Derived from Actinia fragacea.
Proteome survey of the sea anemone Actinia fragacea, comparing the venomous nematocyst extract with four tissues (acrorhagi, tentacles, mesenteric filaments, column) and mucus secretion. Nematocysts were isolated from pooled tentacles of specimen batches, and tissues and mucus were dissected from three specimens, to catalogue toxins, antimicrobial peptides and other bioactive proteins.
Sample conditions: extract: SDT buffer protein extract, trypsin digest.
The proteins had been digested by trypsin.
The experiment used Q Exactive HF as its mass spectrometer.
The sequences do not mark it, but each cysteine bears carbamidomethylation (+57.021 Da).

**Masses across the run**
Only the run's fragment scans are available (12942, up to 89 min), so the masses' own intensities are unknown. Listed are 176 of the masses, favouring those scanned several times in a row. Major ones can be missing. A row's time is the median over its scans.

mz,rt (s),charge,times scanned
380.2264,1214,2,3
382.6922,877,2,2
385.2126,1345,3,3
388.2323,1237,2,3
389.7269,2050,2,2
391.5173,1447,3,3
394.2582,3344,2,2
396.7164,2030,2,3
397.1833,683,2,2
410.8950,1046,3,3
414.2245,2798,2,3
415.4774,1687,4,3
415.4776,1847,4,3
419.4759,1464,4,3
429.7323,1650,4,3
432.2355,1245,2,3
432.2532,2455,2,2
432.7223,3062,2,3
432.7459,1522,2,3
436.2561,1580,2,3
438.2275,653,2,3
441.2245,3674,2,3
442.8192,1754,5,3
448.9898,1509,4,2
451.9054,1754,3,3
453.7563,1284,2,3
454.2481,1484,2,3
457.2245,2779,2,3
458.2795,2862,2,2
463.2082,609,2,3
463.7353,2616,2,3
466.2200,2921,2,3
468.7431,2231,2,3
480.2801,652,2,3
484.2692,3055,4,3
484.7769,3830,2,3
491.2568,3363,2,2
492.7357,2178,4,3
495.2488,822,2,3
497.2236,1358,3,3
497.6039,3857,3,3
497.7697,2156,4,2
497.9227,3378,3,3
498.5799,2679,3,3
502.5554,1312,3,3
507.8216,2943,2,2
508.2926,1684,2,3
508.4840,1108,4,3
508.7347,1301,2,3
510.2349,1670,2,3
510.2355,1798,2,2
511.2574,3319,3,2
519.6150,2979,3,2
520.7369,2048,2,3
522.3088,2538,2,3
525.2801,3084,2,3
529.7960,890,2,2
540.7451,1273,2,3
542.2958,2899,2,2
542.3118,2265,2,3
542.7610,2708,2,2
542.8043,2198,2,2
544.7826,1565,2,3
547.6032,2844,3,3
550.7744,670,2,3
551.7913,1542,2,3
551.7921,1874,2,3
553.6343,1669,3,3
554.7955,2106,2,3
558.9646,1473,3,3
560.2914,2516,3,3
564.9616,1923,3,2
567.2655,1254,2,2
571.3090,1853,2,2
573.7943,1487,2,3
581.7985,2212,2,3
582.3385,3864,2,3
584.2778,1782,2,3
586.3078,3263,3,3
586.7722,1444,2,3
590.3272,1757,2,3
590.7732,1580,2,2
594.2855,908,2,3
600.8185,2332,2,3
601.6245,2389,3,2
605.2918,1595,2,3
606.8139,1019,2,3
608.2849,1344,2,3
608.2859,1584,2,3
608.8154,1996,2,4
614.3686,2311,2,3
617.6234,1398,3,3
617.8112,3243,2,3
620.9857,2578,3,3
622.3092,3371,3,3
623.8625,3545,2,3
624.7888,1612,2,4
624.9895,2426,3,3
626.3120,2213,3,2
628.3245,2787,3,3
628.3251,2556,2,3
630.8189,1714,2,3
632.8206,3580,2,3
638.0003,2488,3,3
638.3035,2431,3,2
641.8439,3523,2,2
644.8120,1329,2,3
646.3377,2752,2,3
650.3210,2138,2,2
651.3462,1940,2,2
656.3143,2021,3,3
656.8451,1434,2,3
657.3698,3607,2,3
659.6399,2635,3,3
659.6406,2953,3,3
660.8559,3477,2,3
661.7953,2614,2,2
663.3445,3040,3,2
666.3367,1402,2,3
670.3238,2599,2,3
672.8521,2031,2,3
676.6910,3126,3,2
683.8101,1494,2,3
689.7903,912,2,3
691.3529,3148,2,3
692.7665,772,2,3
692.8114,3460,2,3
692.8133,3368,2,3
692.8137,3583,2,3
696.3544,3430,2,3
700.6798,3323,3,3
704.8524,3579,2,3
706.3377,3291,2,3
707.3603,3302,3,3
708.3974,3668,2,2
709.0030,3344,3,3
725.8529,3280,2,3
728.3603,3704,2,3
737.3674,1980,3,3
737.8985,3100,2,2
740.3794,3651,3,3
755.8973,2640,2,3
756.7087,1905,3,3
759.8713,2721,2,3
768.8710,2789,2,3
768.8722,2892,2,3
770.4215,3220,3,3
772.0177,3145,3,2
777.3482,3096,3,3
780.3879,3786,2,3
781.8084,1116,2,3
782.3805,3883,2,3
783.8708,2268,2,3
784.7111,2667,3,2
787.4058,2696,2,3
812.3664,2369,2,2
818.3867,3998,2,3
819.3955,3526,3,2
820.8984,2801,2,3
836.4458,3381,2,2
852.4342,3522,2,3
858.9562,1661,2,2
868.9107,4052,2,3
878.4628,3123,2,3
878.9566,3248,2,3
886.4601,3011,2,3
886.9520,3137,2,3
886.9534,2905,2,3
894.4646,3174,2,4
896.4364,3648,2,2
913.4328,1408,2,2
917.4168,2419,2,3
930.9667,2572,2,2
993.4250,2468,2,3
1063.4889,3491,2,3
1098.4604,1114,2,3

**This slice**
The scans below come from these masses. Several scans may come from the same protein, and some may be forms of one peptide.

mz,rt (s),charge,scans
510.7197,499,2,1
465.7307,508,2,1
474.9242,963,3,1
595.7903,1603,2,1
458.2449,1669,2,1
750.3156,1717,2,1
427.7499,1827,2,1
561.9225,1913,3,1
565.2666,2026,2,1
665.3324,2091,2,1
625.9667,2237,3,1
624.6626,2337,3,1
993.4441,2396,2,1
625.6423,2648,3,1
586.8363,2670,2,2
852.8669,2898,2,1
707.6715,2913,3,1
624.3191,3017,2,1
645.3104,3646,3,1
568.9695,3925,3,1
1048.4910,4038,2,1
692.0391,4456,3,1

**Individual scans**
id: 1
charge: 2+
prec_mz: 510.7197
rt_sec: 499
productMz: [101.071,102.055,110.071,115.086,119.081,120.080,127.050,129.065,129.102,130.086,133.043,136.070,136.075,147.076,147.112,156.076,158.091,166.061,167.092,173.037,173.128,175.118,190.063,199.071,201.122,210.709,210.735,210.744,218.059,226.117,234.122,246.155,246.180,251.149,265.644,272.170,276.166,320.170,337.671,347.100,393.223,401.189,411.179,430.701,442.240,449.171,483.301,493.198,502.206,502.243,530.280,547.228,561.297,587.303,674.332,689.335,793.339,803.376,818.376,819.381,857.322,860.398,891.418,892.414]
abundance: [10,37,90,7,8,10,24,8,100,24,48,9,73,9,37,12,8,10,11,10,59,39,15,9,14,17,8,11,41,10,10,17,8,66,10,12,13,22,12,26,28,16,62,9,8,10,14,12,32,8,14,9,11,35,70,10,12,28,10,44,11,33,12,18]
Fragment ions: 175.12 [y(1) +R], 246.16 [y(2) +A], 393.22 [y(3) +F], 530.28 [y(4) +H], 265.64 [y(4)++], 587.30 [y(5) +G], 674.33 [y(6) +S], 337.67 [y(6)++], 803.38 [y(7) +E], 860.40 [y(8) +G], 430.70 [y(8)++], 218.06 [b(2) +CG], 347.10 [b(3) +E], 158.09 [y(1)-NH3], 133.04 [a(1)], 190.06 [a(2)], 502.21 [prec-NH3++], 102.06 [imm E], 110.07 [imm H], 120.08 [imm F]
Top hit: CGESGHFAR (99%)
Protein: Cellular nucleic acid-binding protein-like (LOC116305876, A0A6P8IX35, Actinia tenebrosa)

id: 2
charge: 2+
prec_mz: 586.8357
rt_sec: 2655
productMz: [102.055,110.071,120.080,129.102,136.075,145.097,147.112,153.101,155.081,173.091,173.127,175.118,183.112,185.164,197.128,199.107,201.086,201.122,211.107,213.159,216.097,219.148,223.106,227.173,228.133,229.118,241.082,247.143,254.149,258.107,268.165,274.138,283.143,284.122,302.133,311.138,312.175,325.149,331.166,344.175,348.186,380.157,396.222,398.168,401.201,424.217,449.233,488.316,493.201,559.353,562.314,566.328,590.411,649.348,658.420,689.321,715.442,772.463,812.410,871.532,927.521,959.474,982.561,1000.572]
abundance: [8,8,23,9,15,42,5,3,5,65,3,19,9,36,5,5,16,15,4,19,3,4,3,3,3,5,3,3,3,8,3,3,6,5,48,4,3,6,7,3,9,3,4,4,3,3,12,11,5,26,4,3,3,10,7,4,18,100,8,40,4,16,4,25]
Fragment ions: 175.12 [y(1) +R], 488.32 [y(4) +SLI], 559.35 [y(5) +A], 658.42 [y(6) +V], 715.44 [y(7) +G], 772.46 [y(8) +G], 871.53 [y(9) +V], 1000.57 [y(10) +E], 173.09 [b(2) +TA], 302.13 [b(3) +E], 401.20 [b(4) +V], 982.56 [y(10)-H2O], 155.08 [b(2)-H2O], 284.12 [b(3)-H2O], 145.10 [a(2)], 274.14 [a(3)], 173.13 [SL-CO internal], 183.11 [SL-H2O internal], 201.09 [AE internal], 201.12 [SL internal], 211.11 [EV-H2O internal], 227.17 [LI internal], 228.13 [GVA internal], 229.12 [EV internal], 102.06 [imm E]
Top hit: TAEVGGVASLIR (99%)
Protein: Carboxypeptidase Q (LOC116289924, A0A6P8H8F7, Actinia tenebrosa)
Likely interfering peptide: IVFYSITNSK/2 at m/z 586.32, with 147.11 [y(1)], 213.16 [b(2)], 348.19 [y(3)], 449.23 [y(4)], 562.31 [y(5)], 649.35 [y(6)], 812.41 [y(7)], 959.47 [y(8)]

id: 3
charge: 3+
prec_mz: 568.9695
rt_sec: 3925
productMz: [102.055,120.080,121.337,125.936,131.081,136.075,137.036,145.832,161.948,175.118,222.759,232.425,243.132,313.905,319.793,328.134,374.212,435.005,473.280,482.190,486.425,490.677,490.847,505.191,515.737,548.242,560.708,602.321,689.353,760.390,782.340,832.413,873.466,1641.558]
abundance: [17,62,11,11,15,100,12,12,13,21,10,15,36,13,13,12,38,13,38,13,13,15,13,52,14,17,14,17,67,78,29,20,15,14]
Fragment ions: 175.12 [y(1) +R], 374.21 [y(3) +AQ], 473.28 [y(4) +V], 602.32 [y(5) +E], 689.35 [y(6) +S], 760.39 [y(7) +A], 873.47 [y(8) +L], 832.41 [b(8)], 102.06 [imm E], 136.08 [imm Y]
Top hit: ADVLQAAYLASEVAQR (90%)
Protein: Proliferation-associated protein 2G4-like (LOC116288113, A0A6P8HDR9, Actinia tenebrosa)

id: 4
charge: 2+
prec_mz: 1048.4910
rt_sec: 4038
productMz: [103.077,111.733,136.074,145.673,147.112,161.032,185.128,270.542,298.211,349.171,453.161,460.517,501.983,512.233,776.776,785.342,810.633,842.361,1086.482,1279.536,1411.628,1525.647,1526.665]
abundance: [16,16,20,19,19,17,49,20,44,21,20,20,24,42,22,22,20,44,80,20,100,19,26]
Fragment ions: 147.11 [y(1) +K], 349.17 [y(3) +SD], 512.23 [y(4) +Y], 785.34 [y(6) +CI], 842.36 [y(7) +G], 1086.48 [y(9) +PF], 1411.63 [y(12) +PNN], 1525.65 [y(13) +N], 185.13 [b(2) +AL], 298.21 [b(3) +L], 136.07 [imm Y]
Top hit: ALLLCNPNNPFGCIYSDK (90%)
Protein: Probable inactive 1-aminocyclopropane-1-carboxylate synthase-like protein 2 (LOC116308956, A0A6P8JCK1, Actinia tenebrosa)

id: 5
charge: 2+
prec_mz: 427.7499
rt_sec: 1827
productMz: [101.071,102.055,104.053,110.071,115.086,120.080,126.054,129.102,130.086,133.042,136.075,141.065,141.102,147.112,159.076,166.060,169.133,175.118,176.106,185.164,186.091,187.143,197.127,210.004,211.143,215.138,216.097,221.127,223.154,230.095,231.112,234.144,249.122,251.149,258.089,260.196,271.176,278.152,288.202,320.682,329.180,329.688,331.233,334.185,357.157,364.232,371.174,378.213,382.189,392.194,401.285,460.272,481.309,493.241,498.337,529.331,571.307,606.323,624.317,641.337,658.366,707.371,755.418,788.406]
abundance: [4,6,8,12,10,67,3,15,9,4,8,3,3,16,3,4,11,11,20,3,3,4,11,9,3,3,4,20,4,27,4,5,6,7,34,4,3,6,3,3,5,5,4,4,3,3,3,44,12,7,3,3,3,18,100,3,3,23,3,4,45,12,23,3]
Fragment ions: 175.12 [y(1) +R], 288.20 [y(2) +L], 401.29 [y(3) +L], 498.34 [y(4) +P], 658.37 [y(5) +C], 329.69 [y(5)++], 755.42 [y(6) +P], 378.21 [y(6)++], 197.13 [b(2) +VP], 357.16 [b(3) +C], 271.18 [y(2)-NH3], 481.31 [y(4)-NH3], 641.34 [y(5)-NH3], 169.13 [a(2)], 371.17 [CPL internal], 133.04 [imm C(cam)]
Top hit: VPCPLLR (99%)
Protein: Keratin-associated protein 10-1-like (LOC116286649, A0A6P8H111, Actinia tenebrosa) (or a close relative)

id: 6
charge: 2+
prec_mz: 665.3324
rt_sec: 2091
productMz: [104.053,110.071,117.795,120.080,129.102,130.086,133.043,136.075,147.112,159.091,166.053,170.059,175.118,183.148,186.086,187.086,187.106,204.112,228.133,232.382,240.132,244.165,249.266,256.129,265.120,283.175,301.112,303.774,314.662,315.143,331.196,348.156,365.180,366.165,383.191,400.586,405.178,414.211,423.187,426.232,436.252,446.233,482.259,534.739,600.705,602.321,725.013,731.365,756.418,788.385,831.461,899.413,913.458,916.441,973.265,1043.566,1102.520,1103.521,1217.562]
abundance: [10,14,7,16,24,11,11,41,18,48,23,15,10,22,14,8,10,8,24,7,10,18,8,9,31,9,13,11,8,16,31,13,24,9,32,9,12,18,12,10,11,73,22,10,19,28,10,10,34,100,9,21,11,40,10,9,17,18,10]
Fragment ions: 175.12 [y(1) +R], 446.23 [y(4) +PSS], 602.32 [y(6) +GV], 731.37 [y(7) +E], 788.39 [y(8) +G], 916.44 [y(9) +Q], 1102.52 [y(10) +W], 228.13 [b(2) +IN], 414.21 [b(3) +W], 899.41 [y(9)-NH3], 383.19 [EGVP internal], 159.09 [imm W], 1103.52 [y(10) M+1]
Top hit: INWQGEGVPSSR (99%)
Protein: Drebrin-like protein B (LOC116297894, A0A6P8I2N6, Actinia tenebrosa)

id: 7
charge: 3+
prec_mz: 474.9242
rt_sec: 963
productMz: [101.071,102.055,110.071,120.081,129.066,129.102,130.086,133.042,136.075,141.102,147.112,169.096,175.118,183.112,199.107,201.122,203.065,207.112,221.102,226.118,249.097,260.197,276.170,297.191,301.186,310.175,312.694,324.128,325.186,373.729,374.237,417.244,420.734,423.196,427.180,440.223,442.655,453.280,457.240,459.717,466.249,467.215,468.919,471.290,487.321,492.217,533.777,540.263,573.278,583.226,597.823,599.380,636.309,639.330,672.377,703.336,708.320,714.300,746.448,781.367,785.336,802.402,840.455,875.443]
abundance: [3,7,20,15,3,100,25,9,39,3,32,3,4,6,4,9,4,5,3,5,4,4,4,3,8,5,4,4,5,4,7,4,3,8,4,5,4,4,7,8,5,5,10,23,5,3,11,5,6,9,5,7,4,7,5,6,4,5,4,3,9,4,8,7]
Fragment ions: 147.11 [y(1) +K], 260.20 [y(2) +L], 374.24 [y(3) +N], 487.32 [y(4) +I], 312.69 [y(5)++ +H], 840.46 [y(7) +SE], 420.73 [y(7)++], 533.78 [y(9)++ +PE], 597.82 [y(10)++ +K], 129.10 [y(1)-H2O], 130.09 [y(1)-NH3], 781.37 [b(7)-H2O], 459.72 [b(8)-H2O++], 573.28 [b(10)-H2O++], 102.06 [a(1)], 201.12 [a(2)], 468.92 [prec-H2O+++], 110.07 [imm H]
Top hit: EVKPESEHINLK (99%)
Protein: Small ubiquitin-related modifier (LOC116302933, A0A6P8IMG7, Actinia tenebrosa)

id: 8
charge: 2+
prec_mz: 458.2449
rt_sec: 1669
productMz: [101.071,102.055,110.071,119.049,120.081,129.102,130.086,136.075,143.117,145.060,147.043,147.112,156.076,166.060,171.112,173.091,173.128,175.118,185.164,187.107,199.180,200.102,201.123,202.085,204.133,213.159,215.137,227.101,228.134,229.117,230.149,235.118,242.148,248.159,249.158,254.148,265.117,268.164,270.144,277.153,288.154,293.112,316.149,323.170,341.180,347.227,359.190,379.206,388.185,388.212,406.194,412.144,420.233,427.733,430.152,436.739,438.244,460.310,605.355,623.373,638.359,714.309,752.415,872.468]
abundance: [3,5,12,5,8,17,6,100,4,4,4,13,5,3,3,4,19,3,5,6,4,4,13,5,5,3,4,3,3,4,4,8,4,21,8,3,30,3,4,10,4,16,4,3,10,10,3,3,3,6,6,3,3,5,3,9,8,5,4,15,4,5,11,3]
Fragment ions: 147.11 [y(1) +K], 248.16 [y(2) +T], 347.23 [y(3) +V], 460.31 [y(4) +L], 623.37 [y(5) +Y], 752.42 [y(6) +E], 293.11 [b(2) +YE], 129.10 [y(1)-H2O], 130.09 [y(1)-NH3], 230.15 [y(2)-H2O], 265.12 [a(2)], 173.13 [VT-CO internal], 185.16 [LV-CO internal], 201.12 [VT internal], 213.16 [LV internal], 249.16 [YL-CO internal], 277.15 [YL internal], 388.19 [EYL-H2O internal], 406.19 [EYL internal], 102.06 [imm E], 136.08 [imm Y]
Top hit: YEYLVTK (99%)
Protein: Ectonucleoside triphosphate diphosphohydrolase 1-like (LOC116307079, A0A6P8IZV8, Actinia tenebrosa)

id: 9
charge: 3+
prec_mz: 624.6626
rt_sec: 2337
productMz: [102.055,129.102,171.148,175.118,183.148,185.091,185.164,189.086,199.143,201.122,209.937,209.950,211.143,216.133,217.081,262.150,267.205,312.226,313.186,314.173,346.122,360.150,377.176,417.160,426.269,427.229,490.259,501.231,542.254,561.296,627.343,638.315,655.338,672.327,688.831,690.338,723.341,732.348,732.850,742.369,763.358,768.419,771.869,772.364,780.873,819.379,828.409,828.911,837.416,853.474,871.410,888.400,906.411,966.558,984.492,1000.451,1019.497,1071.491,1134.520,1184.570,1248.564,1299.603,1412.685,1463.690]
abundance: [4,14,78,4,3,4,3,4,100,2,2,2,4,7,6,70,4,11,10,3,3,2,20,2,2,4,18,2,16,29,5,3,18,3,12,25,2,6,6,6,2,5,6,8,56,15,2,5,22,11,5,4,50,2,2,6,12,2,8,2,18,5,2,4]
Fragment ions: 175.12 [y(1) +R], 216.13 [b(2) +SK], 313.19 [b(3) +P], 102.06 [imm E]
Top hit: SKPSDDQKNLWELRR (30%)
Protein: Uncharacterized protein LOC116288302 (LOC116288302, A0A6P8HED8, Actinia tenebrosa), if the peptide is right

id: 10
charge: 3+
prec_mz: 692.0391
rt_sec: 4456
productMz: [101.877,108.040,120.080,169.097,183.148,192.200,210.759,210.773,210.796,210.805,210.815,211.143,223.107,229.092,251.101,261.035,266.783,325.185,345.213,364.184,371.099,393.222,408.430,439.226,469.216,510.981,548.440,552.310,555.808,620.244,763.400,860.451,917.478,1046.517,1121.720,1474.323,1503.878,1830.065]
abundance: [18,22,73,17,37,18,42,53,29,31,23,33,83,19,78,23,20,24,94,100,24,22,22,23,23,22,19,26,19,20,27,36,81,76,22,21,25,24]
Fragment ions: 393.22 [y(3) +FAR], 763.40 [y(6) +QLE], 860.45 [y(7) +P], 917.48 [y(8) +G], 1046.52 [y(9) +E], 251.10 [b(2) +SY], 364.18 [b(3) +L], 223.11 [a(2)], 183.15 [LP-CO internal], 211.14 [LP internal], 229.09 [NN internal], 325.19 [PIN internal], 439.23 [PINN internal], 552.31 [PINNL internal], 120.08 [imm F]
Top hit: SYLLPINNLEGPQLEFAR (90%)
Protein: Uncharacterized protein LOC116295421 (LOC116295421, A0A6P8HUV1, Actinia tenebrosa)

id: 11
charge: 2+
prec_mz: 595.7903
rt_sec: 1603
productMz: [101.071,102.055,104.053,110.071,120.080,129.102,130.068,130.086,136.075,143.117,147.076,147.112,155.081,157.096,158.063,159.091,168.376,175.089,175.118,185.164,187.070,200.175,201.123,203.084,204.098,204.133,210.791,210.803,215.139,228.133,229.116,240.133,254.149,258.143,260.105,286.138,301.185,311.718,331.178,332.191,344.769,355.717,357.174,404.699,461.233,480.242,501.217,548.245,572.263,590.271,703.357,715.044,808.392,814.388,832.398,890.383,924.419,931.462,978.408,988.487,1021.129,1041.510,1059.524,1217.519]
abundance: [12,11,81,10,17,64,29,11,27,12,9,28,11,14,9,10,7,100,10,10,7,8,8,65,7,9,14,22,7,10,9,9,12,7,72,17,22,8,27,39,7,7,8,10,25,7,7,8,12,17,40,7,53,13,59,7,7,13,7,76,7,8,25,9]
Fragment ions: none made
Top hit: unknown

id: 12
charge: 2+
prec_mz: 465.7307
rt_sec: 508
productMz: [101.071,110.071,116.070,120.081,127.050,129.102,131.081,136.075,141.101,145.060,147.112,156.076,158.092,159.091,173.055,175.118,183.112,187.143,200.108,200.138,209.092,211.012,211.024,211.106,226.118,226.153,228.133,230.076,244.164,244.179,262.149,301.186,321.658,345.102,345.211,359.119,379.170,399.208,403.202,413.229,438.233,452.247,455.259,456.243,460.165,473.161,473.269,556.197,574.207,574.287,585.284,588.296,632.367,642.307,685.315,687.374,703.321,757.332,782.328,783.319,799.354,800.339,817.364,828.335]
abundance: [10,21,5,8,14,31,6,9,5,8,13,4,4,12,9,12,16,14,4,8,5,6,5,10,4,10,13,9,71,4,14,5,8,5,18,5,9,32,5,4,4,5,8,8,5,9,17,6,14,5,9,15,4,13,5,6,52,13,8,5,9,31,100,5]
Fragment ions: 147.11 [y(1) +K], 244.16 [y(2) +P], 345.21 [y(3) +T], 473.27 [y(4) +Q], 588.30 [y(5) +D], 703.32 [y(6) +D], 817.36 [y(7) +N], 228.13 [b(2) +IN], 129.10 [y(1)-H2O], 226.15 [y(2)-H2O], 455.26 [y(4)-H2O], 456.24 [y(4)-NH3], 685.32 [y(6)-H2O], 799.35 [y(7)-H2O], 800.34 [y(7)-NH3], 211.11 [b(2)-NH3], 200.14 [a(2)], 230.08 [ND internal], 345.10 [NDD internal], 359.12 [DDQ internal], 460.17 [DDQT internal], 473.16 [NDDQ internal], 101.07 [imm Q]
Top hit: INDDQTPK (99%)
Protein: Small ubiquitin-related modifier (LOC116302933, A0A6P8IMG7, Actinia tenebrosa)

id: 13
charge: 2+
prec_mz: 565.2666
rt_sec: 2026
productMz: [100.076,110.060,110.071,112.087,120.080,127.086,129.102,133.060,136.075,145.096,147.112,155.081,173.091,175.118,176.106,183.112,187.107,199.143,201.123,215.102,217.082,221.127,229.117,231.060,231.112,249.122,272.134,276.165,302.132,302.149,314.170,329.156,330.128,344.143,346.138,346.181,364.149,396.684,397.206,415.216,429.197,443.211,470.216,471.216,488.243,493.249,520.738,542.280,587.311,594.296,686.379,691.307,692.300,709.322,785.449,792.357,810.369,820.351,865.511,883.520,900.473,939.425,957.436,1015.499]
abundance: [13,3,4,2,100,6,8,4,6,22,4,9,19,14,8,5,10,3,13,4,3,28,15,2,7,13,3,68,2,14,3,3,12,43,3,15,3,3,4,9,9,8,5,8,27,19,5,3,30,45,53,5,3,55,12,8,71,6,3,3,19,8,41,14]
Fragment ions: 175.12 [y(1) +R], 346.18 [y(3) +GN], 493.25 [y(4) +F], 594.30 [y(5) +T], 709.32 [y(6) +D], 810.37 [y(7) +T], 957.44 [y(8) +F], 173.09 [b(2) +AT], 272.13 [y(2)-NH3], 329.16 [y(3)-NH3], 691.31 [y(6)-H2O], 692.30 [y(6)-NH3], 792.36 [y(7)-H2O], 396.68 [y(7)-H2O++], 939.43 [y(8)-H2O], 470.22 [y(8)-H2O++], 520.74 [y(9)-H2O++], 155.08 [b(2)-H2O], 302.15 [b(3)-H2O], 145.10 [a(2)], 217.08 [TD internal], 221.13 [TF-CO internal], 231.11 [TF-H2O internal], 249.12 [TF internal], 346.14 [FTD-H2O internal], 364.15 [FTD internal], 112.09 [imm R-NH3], 120.08 [imm F]
Top hit: ATFTDTFGNR (99%)
Protein: Carboxypeptidase Q (LOC116289924, A0A6P8H8F7, Actinia tenebrosa)

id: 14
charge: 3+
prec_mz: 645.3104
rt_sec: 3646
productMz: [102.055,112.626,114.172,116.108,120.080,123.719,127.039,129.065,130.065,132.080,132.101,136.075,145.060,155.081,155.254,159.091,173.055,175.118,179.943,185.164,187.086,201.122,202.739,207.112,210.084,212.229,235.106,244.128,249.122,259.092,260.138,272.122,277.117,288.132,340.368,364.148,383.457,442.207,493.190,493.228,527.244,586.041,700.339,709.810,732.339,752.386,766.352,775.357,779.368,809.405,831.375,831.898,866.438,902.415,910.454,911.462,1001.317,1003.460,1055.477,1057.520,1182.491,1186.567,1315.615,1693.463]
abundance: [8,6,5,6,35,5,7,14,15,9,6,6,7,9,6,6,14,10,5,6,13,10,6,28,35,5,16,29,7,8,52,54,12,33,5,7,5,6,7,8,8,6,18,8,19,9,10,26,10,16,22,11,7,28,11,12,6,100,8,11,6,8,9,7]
Fragment ions: 132.10 [y(1) +L], 527.24 [y(4) +HEE], 752.39 [y(6) +PK], 809.41 [y(7) +G], 910.45 [y(8) +T], 1057.52 [y(9) +F], 1186.57 [y(10) +E], 1315.62 [y(11) +E], 775.36 [y(13)++ +SF], 831.90 [y(14)++ +I], 173.06 [b(2) +DG], 272.12 [b(3) +V], 766.35 [y(13)-H2O++], 145.06 [a(2)], 244.13 [a(3)], 364.15 [SFE internal], 493.19 [SFEE internal], 102.06 [imm E], 120.08 [imm F], 911.46 [y(8) M+1]
Top hit: DGVISFEEFTGPKHEEL (99%)
Protein: peptidylprolyl isomerase (LOC116294251, A0A6P8HPY9, Actinia tenebrosa)
Likely interfering peptide: TWTAMNTYFR/2 at m/z 645.80, with 175.12 [y(1)], 288.13 [b(2)], 700.34 [y(5)], 831.38 [y(6)], 902.42 [y(7)], 1003.46 [y(8)]

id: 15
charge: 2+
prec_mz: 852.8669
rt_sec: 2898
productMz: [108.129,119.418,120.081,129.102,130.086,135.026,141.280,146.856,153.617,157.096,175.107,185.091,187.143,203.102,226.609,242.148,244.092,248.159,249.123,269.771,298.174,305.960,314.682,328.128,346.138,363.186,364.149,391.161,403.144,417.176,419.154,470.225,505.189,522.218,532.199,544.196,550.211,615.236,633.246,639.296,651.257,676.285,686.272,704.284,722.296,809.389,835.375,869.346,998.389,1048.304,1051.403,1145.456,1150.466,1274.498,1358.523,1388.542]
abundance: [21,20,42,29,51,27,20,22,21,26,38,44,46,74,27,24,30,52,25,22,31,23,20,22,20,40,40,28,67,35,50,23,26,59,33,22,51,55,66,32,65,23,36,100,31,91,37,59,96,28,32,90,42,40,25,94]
Fragment ions: none made
Top hit: unknown

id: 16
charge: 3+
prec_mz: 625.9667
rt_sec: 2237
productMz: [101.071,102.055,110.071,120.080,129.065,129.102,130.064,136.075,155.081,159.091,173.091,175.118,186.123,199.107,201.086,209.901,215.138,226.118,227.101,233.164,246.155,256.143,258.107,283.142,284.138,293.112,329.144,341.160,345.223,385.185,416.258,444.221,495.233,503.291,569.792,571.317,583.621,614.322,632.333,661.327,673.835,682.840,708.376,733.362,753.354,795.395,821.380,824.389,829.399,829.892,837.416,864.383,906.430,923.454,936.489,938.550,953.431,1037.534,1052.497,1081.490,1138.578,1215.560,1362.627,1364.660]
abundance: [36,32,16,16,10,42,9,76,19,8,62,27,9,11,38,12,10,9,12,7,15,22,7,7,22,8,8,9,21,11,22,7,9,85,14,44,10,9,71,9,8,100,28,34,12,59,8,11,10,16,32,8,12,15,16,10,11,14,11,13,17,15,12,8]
Fragment ions: 175.12 [y(1) +R], 246.16 [y(2) +A], 345.22 [y(3) +V], 416.26 [y(4) +A], 503.29 [y(5) +S], 632.33 [y(6) +E], 795.40 [y(7) +Y], 923.45 [y(8) +Q], 1052.50 [y(9) +E], 1215.56 [y(10) +Y], 1362.63 [y(11) +F], 201.09 [b(2) +AE], 329.14 [b(3) +Q], 661.33 [b(6) +GKF], 824.39 [b(7) +Y], 953.43 [b(8) +E], 1081.49 [b(9) +Q], 614.32 [y(6)-H2O], 906.43 [y(8)-NH3], 829.40 [y(14)-H2O++], 829.89 [y(14)-NH3++], 173.09 [a(2)], 186.12 [GK internal], 258.11 [EQ internal], 293.11 [YE internal], 101.07 [imm Q], 102.06 [imm E], 120.08 [imm F], 136.08 [imm Y]
Top hit: AEQGKFYEQYESAVAR (75%)

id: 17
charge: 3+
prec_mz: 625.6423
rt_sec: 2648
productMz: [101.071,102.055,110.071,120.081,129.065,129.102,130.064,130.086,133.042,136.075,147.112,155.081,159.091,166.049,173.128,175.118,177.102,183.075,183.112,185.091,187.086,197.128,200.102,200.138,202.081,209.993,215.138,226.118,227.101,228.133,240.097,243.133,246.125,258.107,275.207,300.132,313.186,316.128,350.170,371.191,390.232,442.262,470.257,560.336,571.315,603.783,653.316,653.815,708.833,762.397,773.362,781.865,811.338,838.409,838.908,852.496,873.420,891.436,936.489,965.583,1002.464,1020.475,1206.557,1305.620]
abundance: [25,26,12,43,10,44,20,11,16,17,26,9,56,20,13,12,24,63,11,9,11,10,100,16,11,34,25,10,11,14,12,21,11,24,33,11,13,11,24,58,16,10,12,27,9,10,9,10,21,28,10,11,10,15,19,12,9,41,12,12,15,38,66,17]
Fragment ions: 147.11 [y(1) +K], 275.21 [y(2) +K], 390.23 [y(3) +D], 560.34 [y(5) +GL], 762.40 [y(7) +SD], 891.44 [y(8) +E], 1020.48 [y(9) +E], 1206.56 [y(10) +W], 603.78 [y(10)++], 1305.62 [y(11) +V], 653.32 [y(11)++], 781.87 [y(13)++ +EQ], 838.41 [y(14)++ +L], 200.10 [b(2) +AQ], 313.19 [b(3) +L], 129.10 [y(1)-H2O], 130.09 [y(1)-NH3], 873.42 [y(8)-H2O], 1002.46 [y(9)-H2O], 708.83 [y(12)-NH3++], 183.08 [b(2)-NH3], 200.14 [QV-CO internal], 215.14 [LE-CO internal], 228.13 [QV internal], 240.10 [EQ-H2O internal], 243.13 [LE internal], 258.11 [EQ internal], 316.13 [WE internal], 371.19 [QLE internal], 470.26 [LEQV internal], 101.07 [imm Q], 102.06 [imm E], 159.09 [imm W], 653.82 [y(11)++ M+1], 838.91 [y(14)++ M+1]
Top hit: AQLEQVWEESDGLDKK (99%)
Protein: Nucleobindin-2-like (LOC116300255, A0A6P8IEY0, Actinia tenebrosa)

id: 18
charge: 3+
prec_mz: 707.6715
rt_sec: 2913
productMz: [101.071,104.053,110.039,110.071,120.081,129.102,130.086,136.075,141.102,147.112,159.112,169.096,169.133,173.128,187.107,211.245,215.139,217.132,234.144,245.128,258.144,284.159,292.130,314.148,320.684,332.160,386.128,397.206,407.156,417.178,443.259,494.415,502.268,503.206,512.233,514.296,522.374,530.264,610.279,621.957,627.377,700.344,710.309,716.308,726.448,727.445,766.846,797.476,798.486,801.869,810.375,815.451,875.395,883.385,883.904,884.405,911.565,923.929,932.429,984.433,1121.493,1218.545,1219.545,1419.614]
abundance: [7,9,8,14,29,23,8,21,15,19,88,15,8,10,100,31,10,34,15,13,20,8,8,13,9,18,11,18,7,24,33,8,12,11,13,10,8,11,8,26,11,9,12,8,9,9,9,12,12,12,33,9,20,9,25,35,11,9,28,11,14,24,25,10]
Fragment ions: 147.11 [y(1) +K], 234.14 [y(2) +S], 397.21 [y(3) +Y], 512.23 [y(4) +D], 883.39 [y(7) +GWQ], 984.43 [y(8) +T], 1121.49 [y(9) +H], 1218.55 [y(10) +P], 1419.61 [y(12) +NS], 710.31 [y(12)++], 766.85 [y(13)++ +I], 810.38 [y(14)++ +S], 883.90 [y(15)++ +F], 932.43 [y(16)++ +P], 621.96 [y(16)+++], 187.11 [b(2) +SV], 258.14 [b(3) +A], 502.27 [b(5) +PF], 129.10 [y(1)-H2O], 130.09 [y(1)-NH3], 801.87 [y(14)-NH3++], 875.40 [y(15)-NH3++], 923.93 [y(16)-NH3++], 169.10 [b(2)-H2O], 159.11 [a(2)], 217.13 [PF-CO internal], 245.13 [PF internal], 314.15 [PFS-H2O internal], 332.16 [PFS internal], 407.16 [QDY internal], 101.07 [imm Q], 110.07 [imm H], 120.08 [imm F], 136.08 [imm Y], 884.41 [y(15)++ M+1], 1219.55 [y(10) M+1]
Top hit: SVAPFSINSPHTGWQDYSK (99%)
Protein: Carboxypeptidase Q (LOC116289924, A0A6P8H8F7, Actinia tenebrosa)

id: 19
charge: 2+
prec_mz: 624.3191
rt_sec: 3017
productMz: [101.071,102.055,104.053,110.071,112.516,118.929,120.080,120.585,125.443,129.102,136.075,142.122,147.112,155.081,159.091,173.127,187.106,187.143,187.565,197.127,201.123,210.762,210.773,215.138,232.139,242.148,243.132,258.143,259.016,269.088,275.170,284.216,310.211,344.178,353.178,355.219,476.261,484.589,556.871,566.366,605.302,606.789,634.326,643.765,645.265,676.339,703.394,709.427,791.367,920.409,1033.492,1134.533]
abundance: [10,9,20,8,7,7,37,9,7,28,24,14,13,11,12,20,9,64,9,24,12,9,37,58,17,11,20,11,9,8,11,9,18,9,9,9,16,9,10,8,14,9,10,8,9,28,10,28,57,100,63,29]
Fragment ions: 232.14 [y(2) +GR], 476.26 [y(4) +ML], 605.30 [y(5) +E], 676.34 [y(6) +A], 791.37 [y(7) +D], 920.41 [y(8) +E], 1033.49 [y(9) +I], 1134.53 [y(10) +T], 215.14 [b(2) +IT], 197.13 [b(2)-H2O], 310.21 [b(3)-H2O], 187.14 [a(2)], 243.13 [IE internal], 344.18 [TIE internal], 102.06 [imm E], 104.05 [imm M]
Top hit: ITIEDAEMLGR (99%)
Protein: Carboxypeptidase Q (LOC116289924, A0A6P8H8F7, Actinia tenebrosa)

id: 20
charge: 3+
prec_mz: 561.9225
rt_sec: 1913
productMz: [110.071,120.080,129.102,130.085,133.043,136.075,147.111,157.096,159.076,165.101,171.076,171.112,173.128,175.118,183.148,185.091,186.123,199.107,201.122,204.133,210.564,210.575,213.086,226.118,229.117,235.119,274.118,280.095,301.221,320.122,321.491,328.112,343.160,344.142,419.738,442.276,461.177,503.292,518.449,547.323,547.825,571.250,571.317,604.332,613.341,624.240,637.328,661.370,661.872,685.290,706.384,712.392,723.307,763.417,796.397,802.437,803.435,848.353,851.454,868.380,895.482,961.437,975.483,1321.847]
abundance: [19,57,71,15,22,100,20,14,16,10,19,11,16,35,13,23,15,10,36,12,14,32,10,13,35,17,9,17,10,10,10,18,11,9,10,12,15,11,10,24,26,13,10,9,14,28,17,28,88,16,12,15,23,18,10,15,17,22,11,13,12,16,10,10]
Fragment ions: 147.11 [y(1) +K], 571.25 [y(4) +CYT], 685.29 [y(5) +N], 848.35 [y(6) +Y], 961.44 [y(7) +I], 186.12 [b(2) +KG], 461.18 [b(4) +DC], 624.24 [b(5) +Y], 723.31 [b(6) +V], 129.10 [y(1)-H2O], 130.09 [y(1)-NH3], 133.04 [imm C(cam)], 136.08 [imm Y]
Top hit: KGDCYVIYNCYTK (99%)
Protein: Adseverin-like (LOC116296709, A0A6P8I6H3, Actinia tenebrosa)

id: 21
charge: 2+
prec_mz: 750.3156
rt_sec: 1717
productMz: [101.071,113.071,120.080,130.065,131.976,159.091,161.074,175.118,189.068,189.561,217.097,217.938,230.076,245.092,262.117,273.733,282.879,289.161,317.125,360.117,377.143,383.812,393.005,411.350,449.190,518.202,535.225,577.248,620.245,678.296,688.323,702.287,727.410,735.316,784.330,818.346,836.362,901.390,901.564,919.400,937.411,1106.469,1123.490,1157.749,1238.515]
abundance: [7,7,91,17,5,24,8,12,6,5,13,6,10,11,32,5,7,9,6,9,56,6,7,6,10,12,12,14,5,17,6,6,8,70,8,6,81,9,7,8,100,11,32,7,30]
Fragment ions: 175.12 [y(1) +R], 289.16 [y(2) +N], 449.19 [y(3) +C], 577.25 [y(4) +Q], 678.30 [y(5) +T], 735.32 [y(6) +G], 836.36 [y(7) +T], 937.41 [y(8) +T], 1123.49 [y(9) +W], 1238.52 [y(10) +D], 262.12 [b(2) +FN], 377.14 [b(3) +D], 818.35 [y(7)-H2O], 919.40 [y(8)-H2O], 1106.47 [y(9)-NH3], 245.09 [b(2)-NH3], 360.12 [b(3)-NH3], 230.08 [ND internal], 101.07 [imm Q], 120.08 [imm F], 159.09 [imm W]
Top hit: FNDWTTGTQCNR (90%)
Protein: Uncharacterized protein LOC116293127 (LOC116293127, A0A6P8HN24, Actinia tenebrosa)

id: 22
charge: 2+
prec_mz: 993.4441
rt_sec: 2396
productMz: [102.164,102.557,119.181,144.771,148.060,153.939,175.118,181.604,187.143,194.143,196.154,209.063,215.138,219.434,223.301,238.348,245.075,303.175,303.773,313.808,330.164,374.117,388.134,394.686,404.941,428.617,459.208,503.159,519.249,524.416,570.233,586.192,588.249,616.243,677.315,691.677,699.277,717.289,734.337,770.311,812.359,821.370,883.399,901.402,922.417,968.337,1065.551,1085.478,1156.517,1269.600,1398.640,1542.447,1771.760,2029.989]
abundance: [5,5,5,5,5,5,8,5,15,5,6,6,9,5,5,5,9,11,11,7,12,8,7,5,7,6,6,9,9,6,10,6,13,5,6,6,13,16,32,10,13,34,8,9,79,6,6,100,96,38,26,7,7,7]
Fragment ions: none made
Top hit: unidentified

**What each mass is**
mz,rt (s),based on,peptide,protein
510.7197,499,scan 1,CGESGHFAR,Cellular nucleic acid-binding protein-like (A0A6P8IX35)
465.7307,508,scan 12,INDDQTPK,Small ubiquitin-related modifier (A0A6P8IMG7)
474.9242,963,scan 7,EVKPESEHINLK,Small ubiquitin-related modifier (A0A6P8IMG7)
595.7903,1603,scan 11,unknown,-
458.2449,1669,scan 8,YEYLVTK,Ectonucleoside triphosphate diphosphohydrolase 1-like (A0A6P8IZV8)
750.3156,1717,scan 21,FNDWTTGTQCNR,Uncharacterized protein LOC116293127 (A0A6P8HN24)
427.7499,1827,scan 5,VPCPLLR,Keratin-associated protein 10-1-like (A0A6P8H111) (or a close relative)
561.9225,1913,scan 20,KGDCYVIYNCYTK,Adseverin-like (A0A6P8I6H3)
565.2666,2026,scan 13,ATFTDTFGNR,Carboxypeptidase Q (A0A6P8H8F7)
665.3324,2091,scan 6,INWQGEGVPSSR,Drebrin-like protein B (A0A6P8I2N6)
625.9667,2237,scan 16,AEQGKFYEQYESAVAR (uncertain),-
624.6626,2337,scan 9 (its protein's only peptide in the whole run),SKPSDDQKNLWELRR (only a guess),"Uncharacterized protein LOC116288302 (A0A6P8HED8), if the peptide is right (rests on one peptide)"
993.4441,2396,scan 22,unknown,-
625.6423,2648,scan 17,AQLEQVWEESDGLDKK,Nucleobindin-2-like (A0A6P8IEY0)
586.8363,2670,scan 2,TAEVGGVASLIR,Carboxypeptidase Q (A0A6P8H8F7)
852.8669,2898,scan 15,unknown,-
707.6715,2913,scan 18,SVAPFSINSPHTGWQDYSK,Carboxypeptidase Q (A0A6P8H8F7)
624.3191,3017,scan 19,ITIEDAEMLGR,Carboxypeptidase Q (A0A6P8H8F7)
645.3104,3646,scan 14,DGVISFEEFTGPKHEEL,peptidylprolyl isomerase (A0A6P8HPY9)
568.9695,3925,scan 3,ADVLQAAYLASEVAQR,Proliferation-associated protein 2G4-like (A0A6P8HDR9)
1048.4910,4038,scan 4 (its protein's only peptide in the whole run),ALLLCNPNNPFGCIYSDK,Probable inactive 1-aminocyclopropane-1-carboxylate synthase-like protein 2 (A0A6P8JCK1) (rests on one peptide)
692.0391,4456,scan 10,SYLLPINNLEGPQLEFAR,Uncharacterized protein LOC116295421 (A0A6P8HUV1)

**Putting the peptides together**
- Scans 2, 13, 18 and 19: 4 peptides of Carboxypeptidase Q (LOC116289924, A0A6P8H8F7, Actinia tenebrosa). These scans cover residues 73-82, 199-229 and 239-249 of its 476 residues.
- Scans 7 and 12: 2 peptides of Small ubiquitin-related modifier (LOC116302933, A0A6P8IMG7, Actinia tenebrosa). These scans cover residues 7-18 and 64-71 of its 91 residues.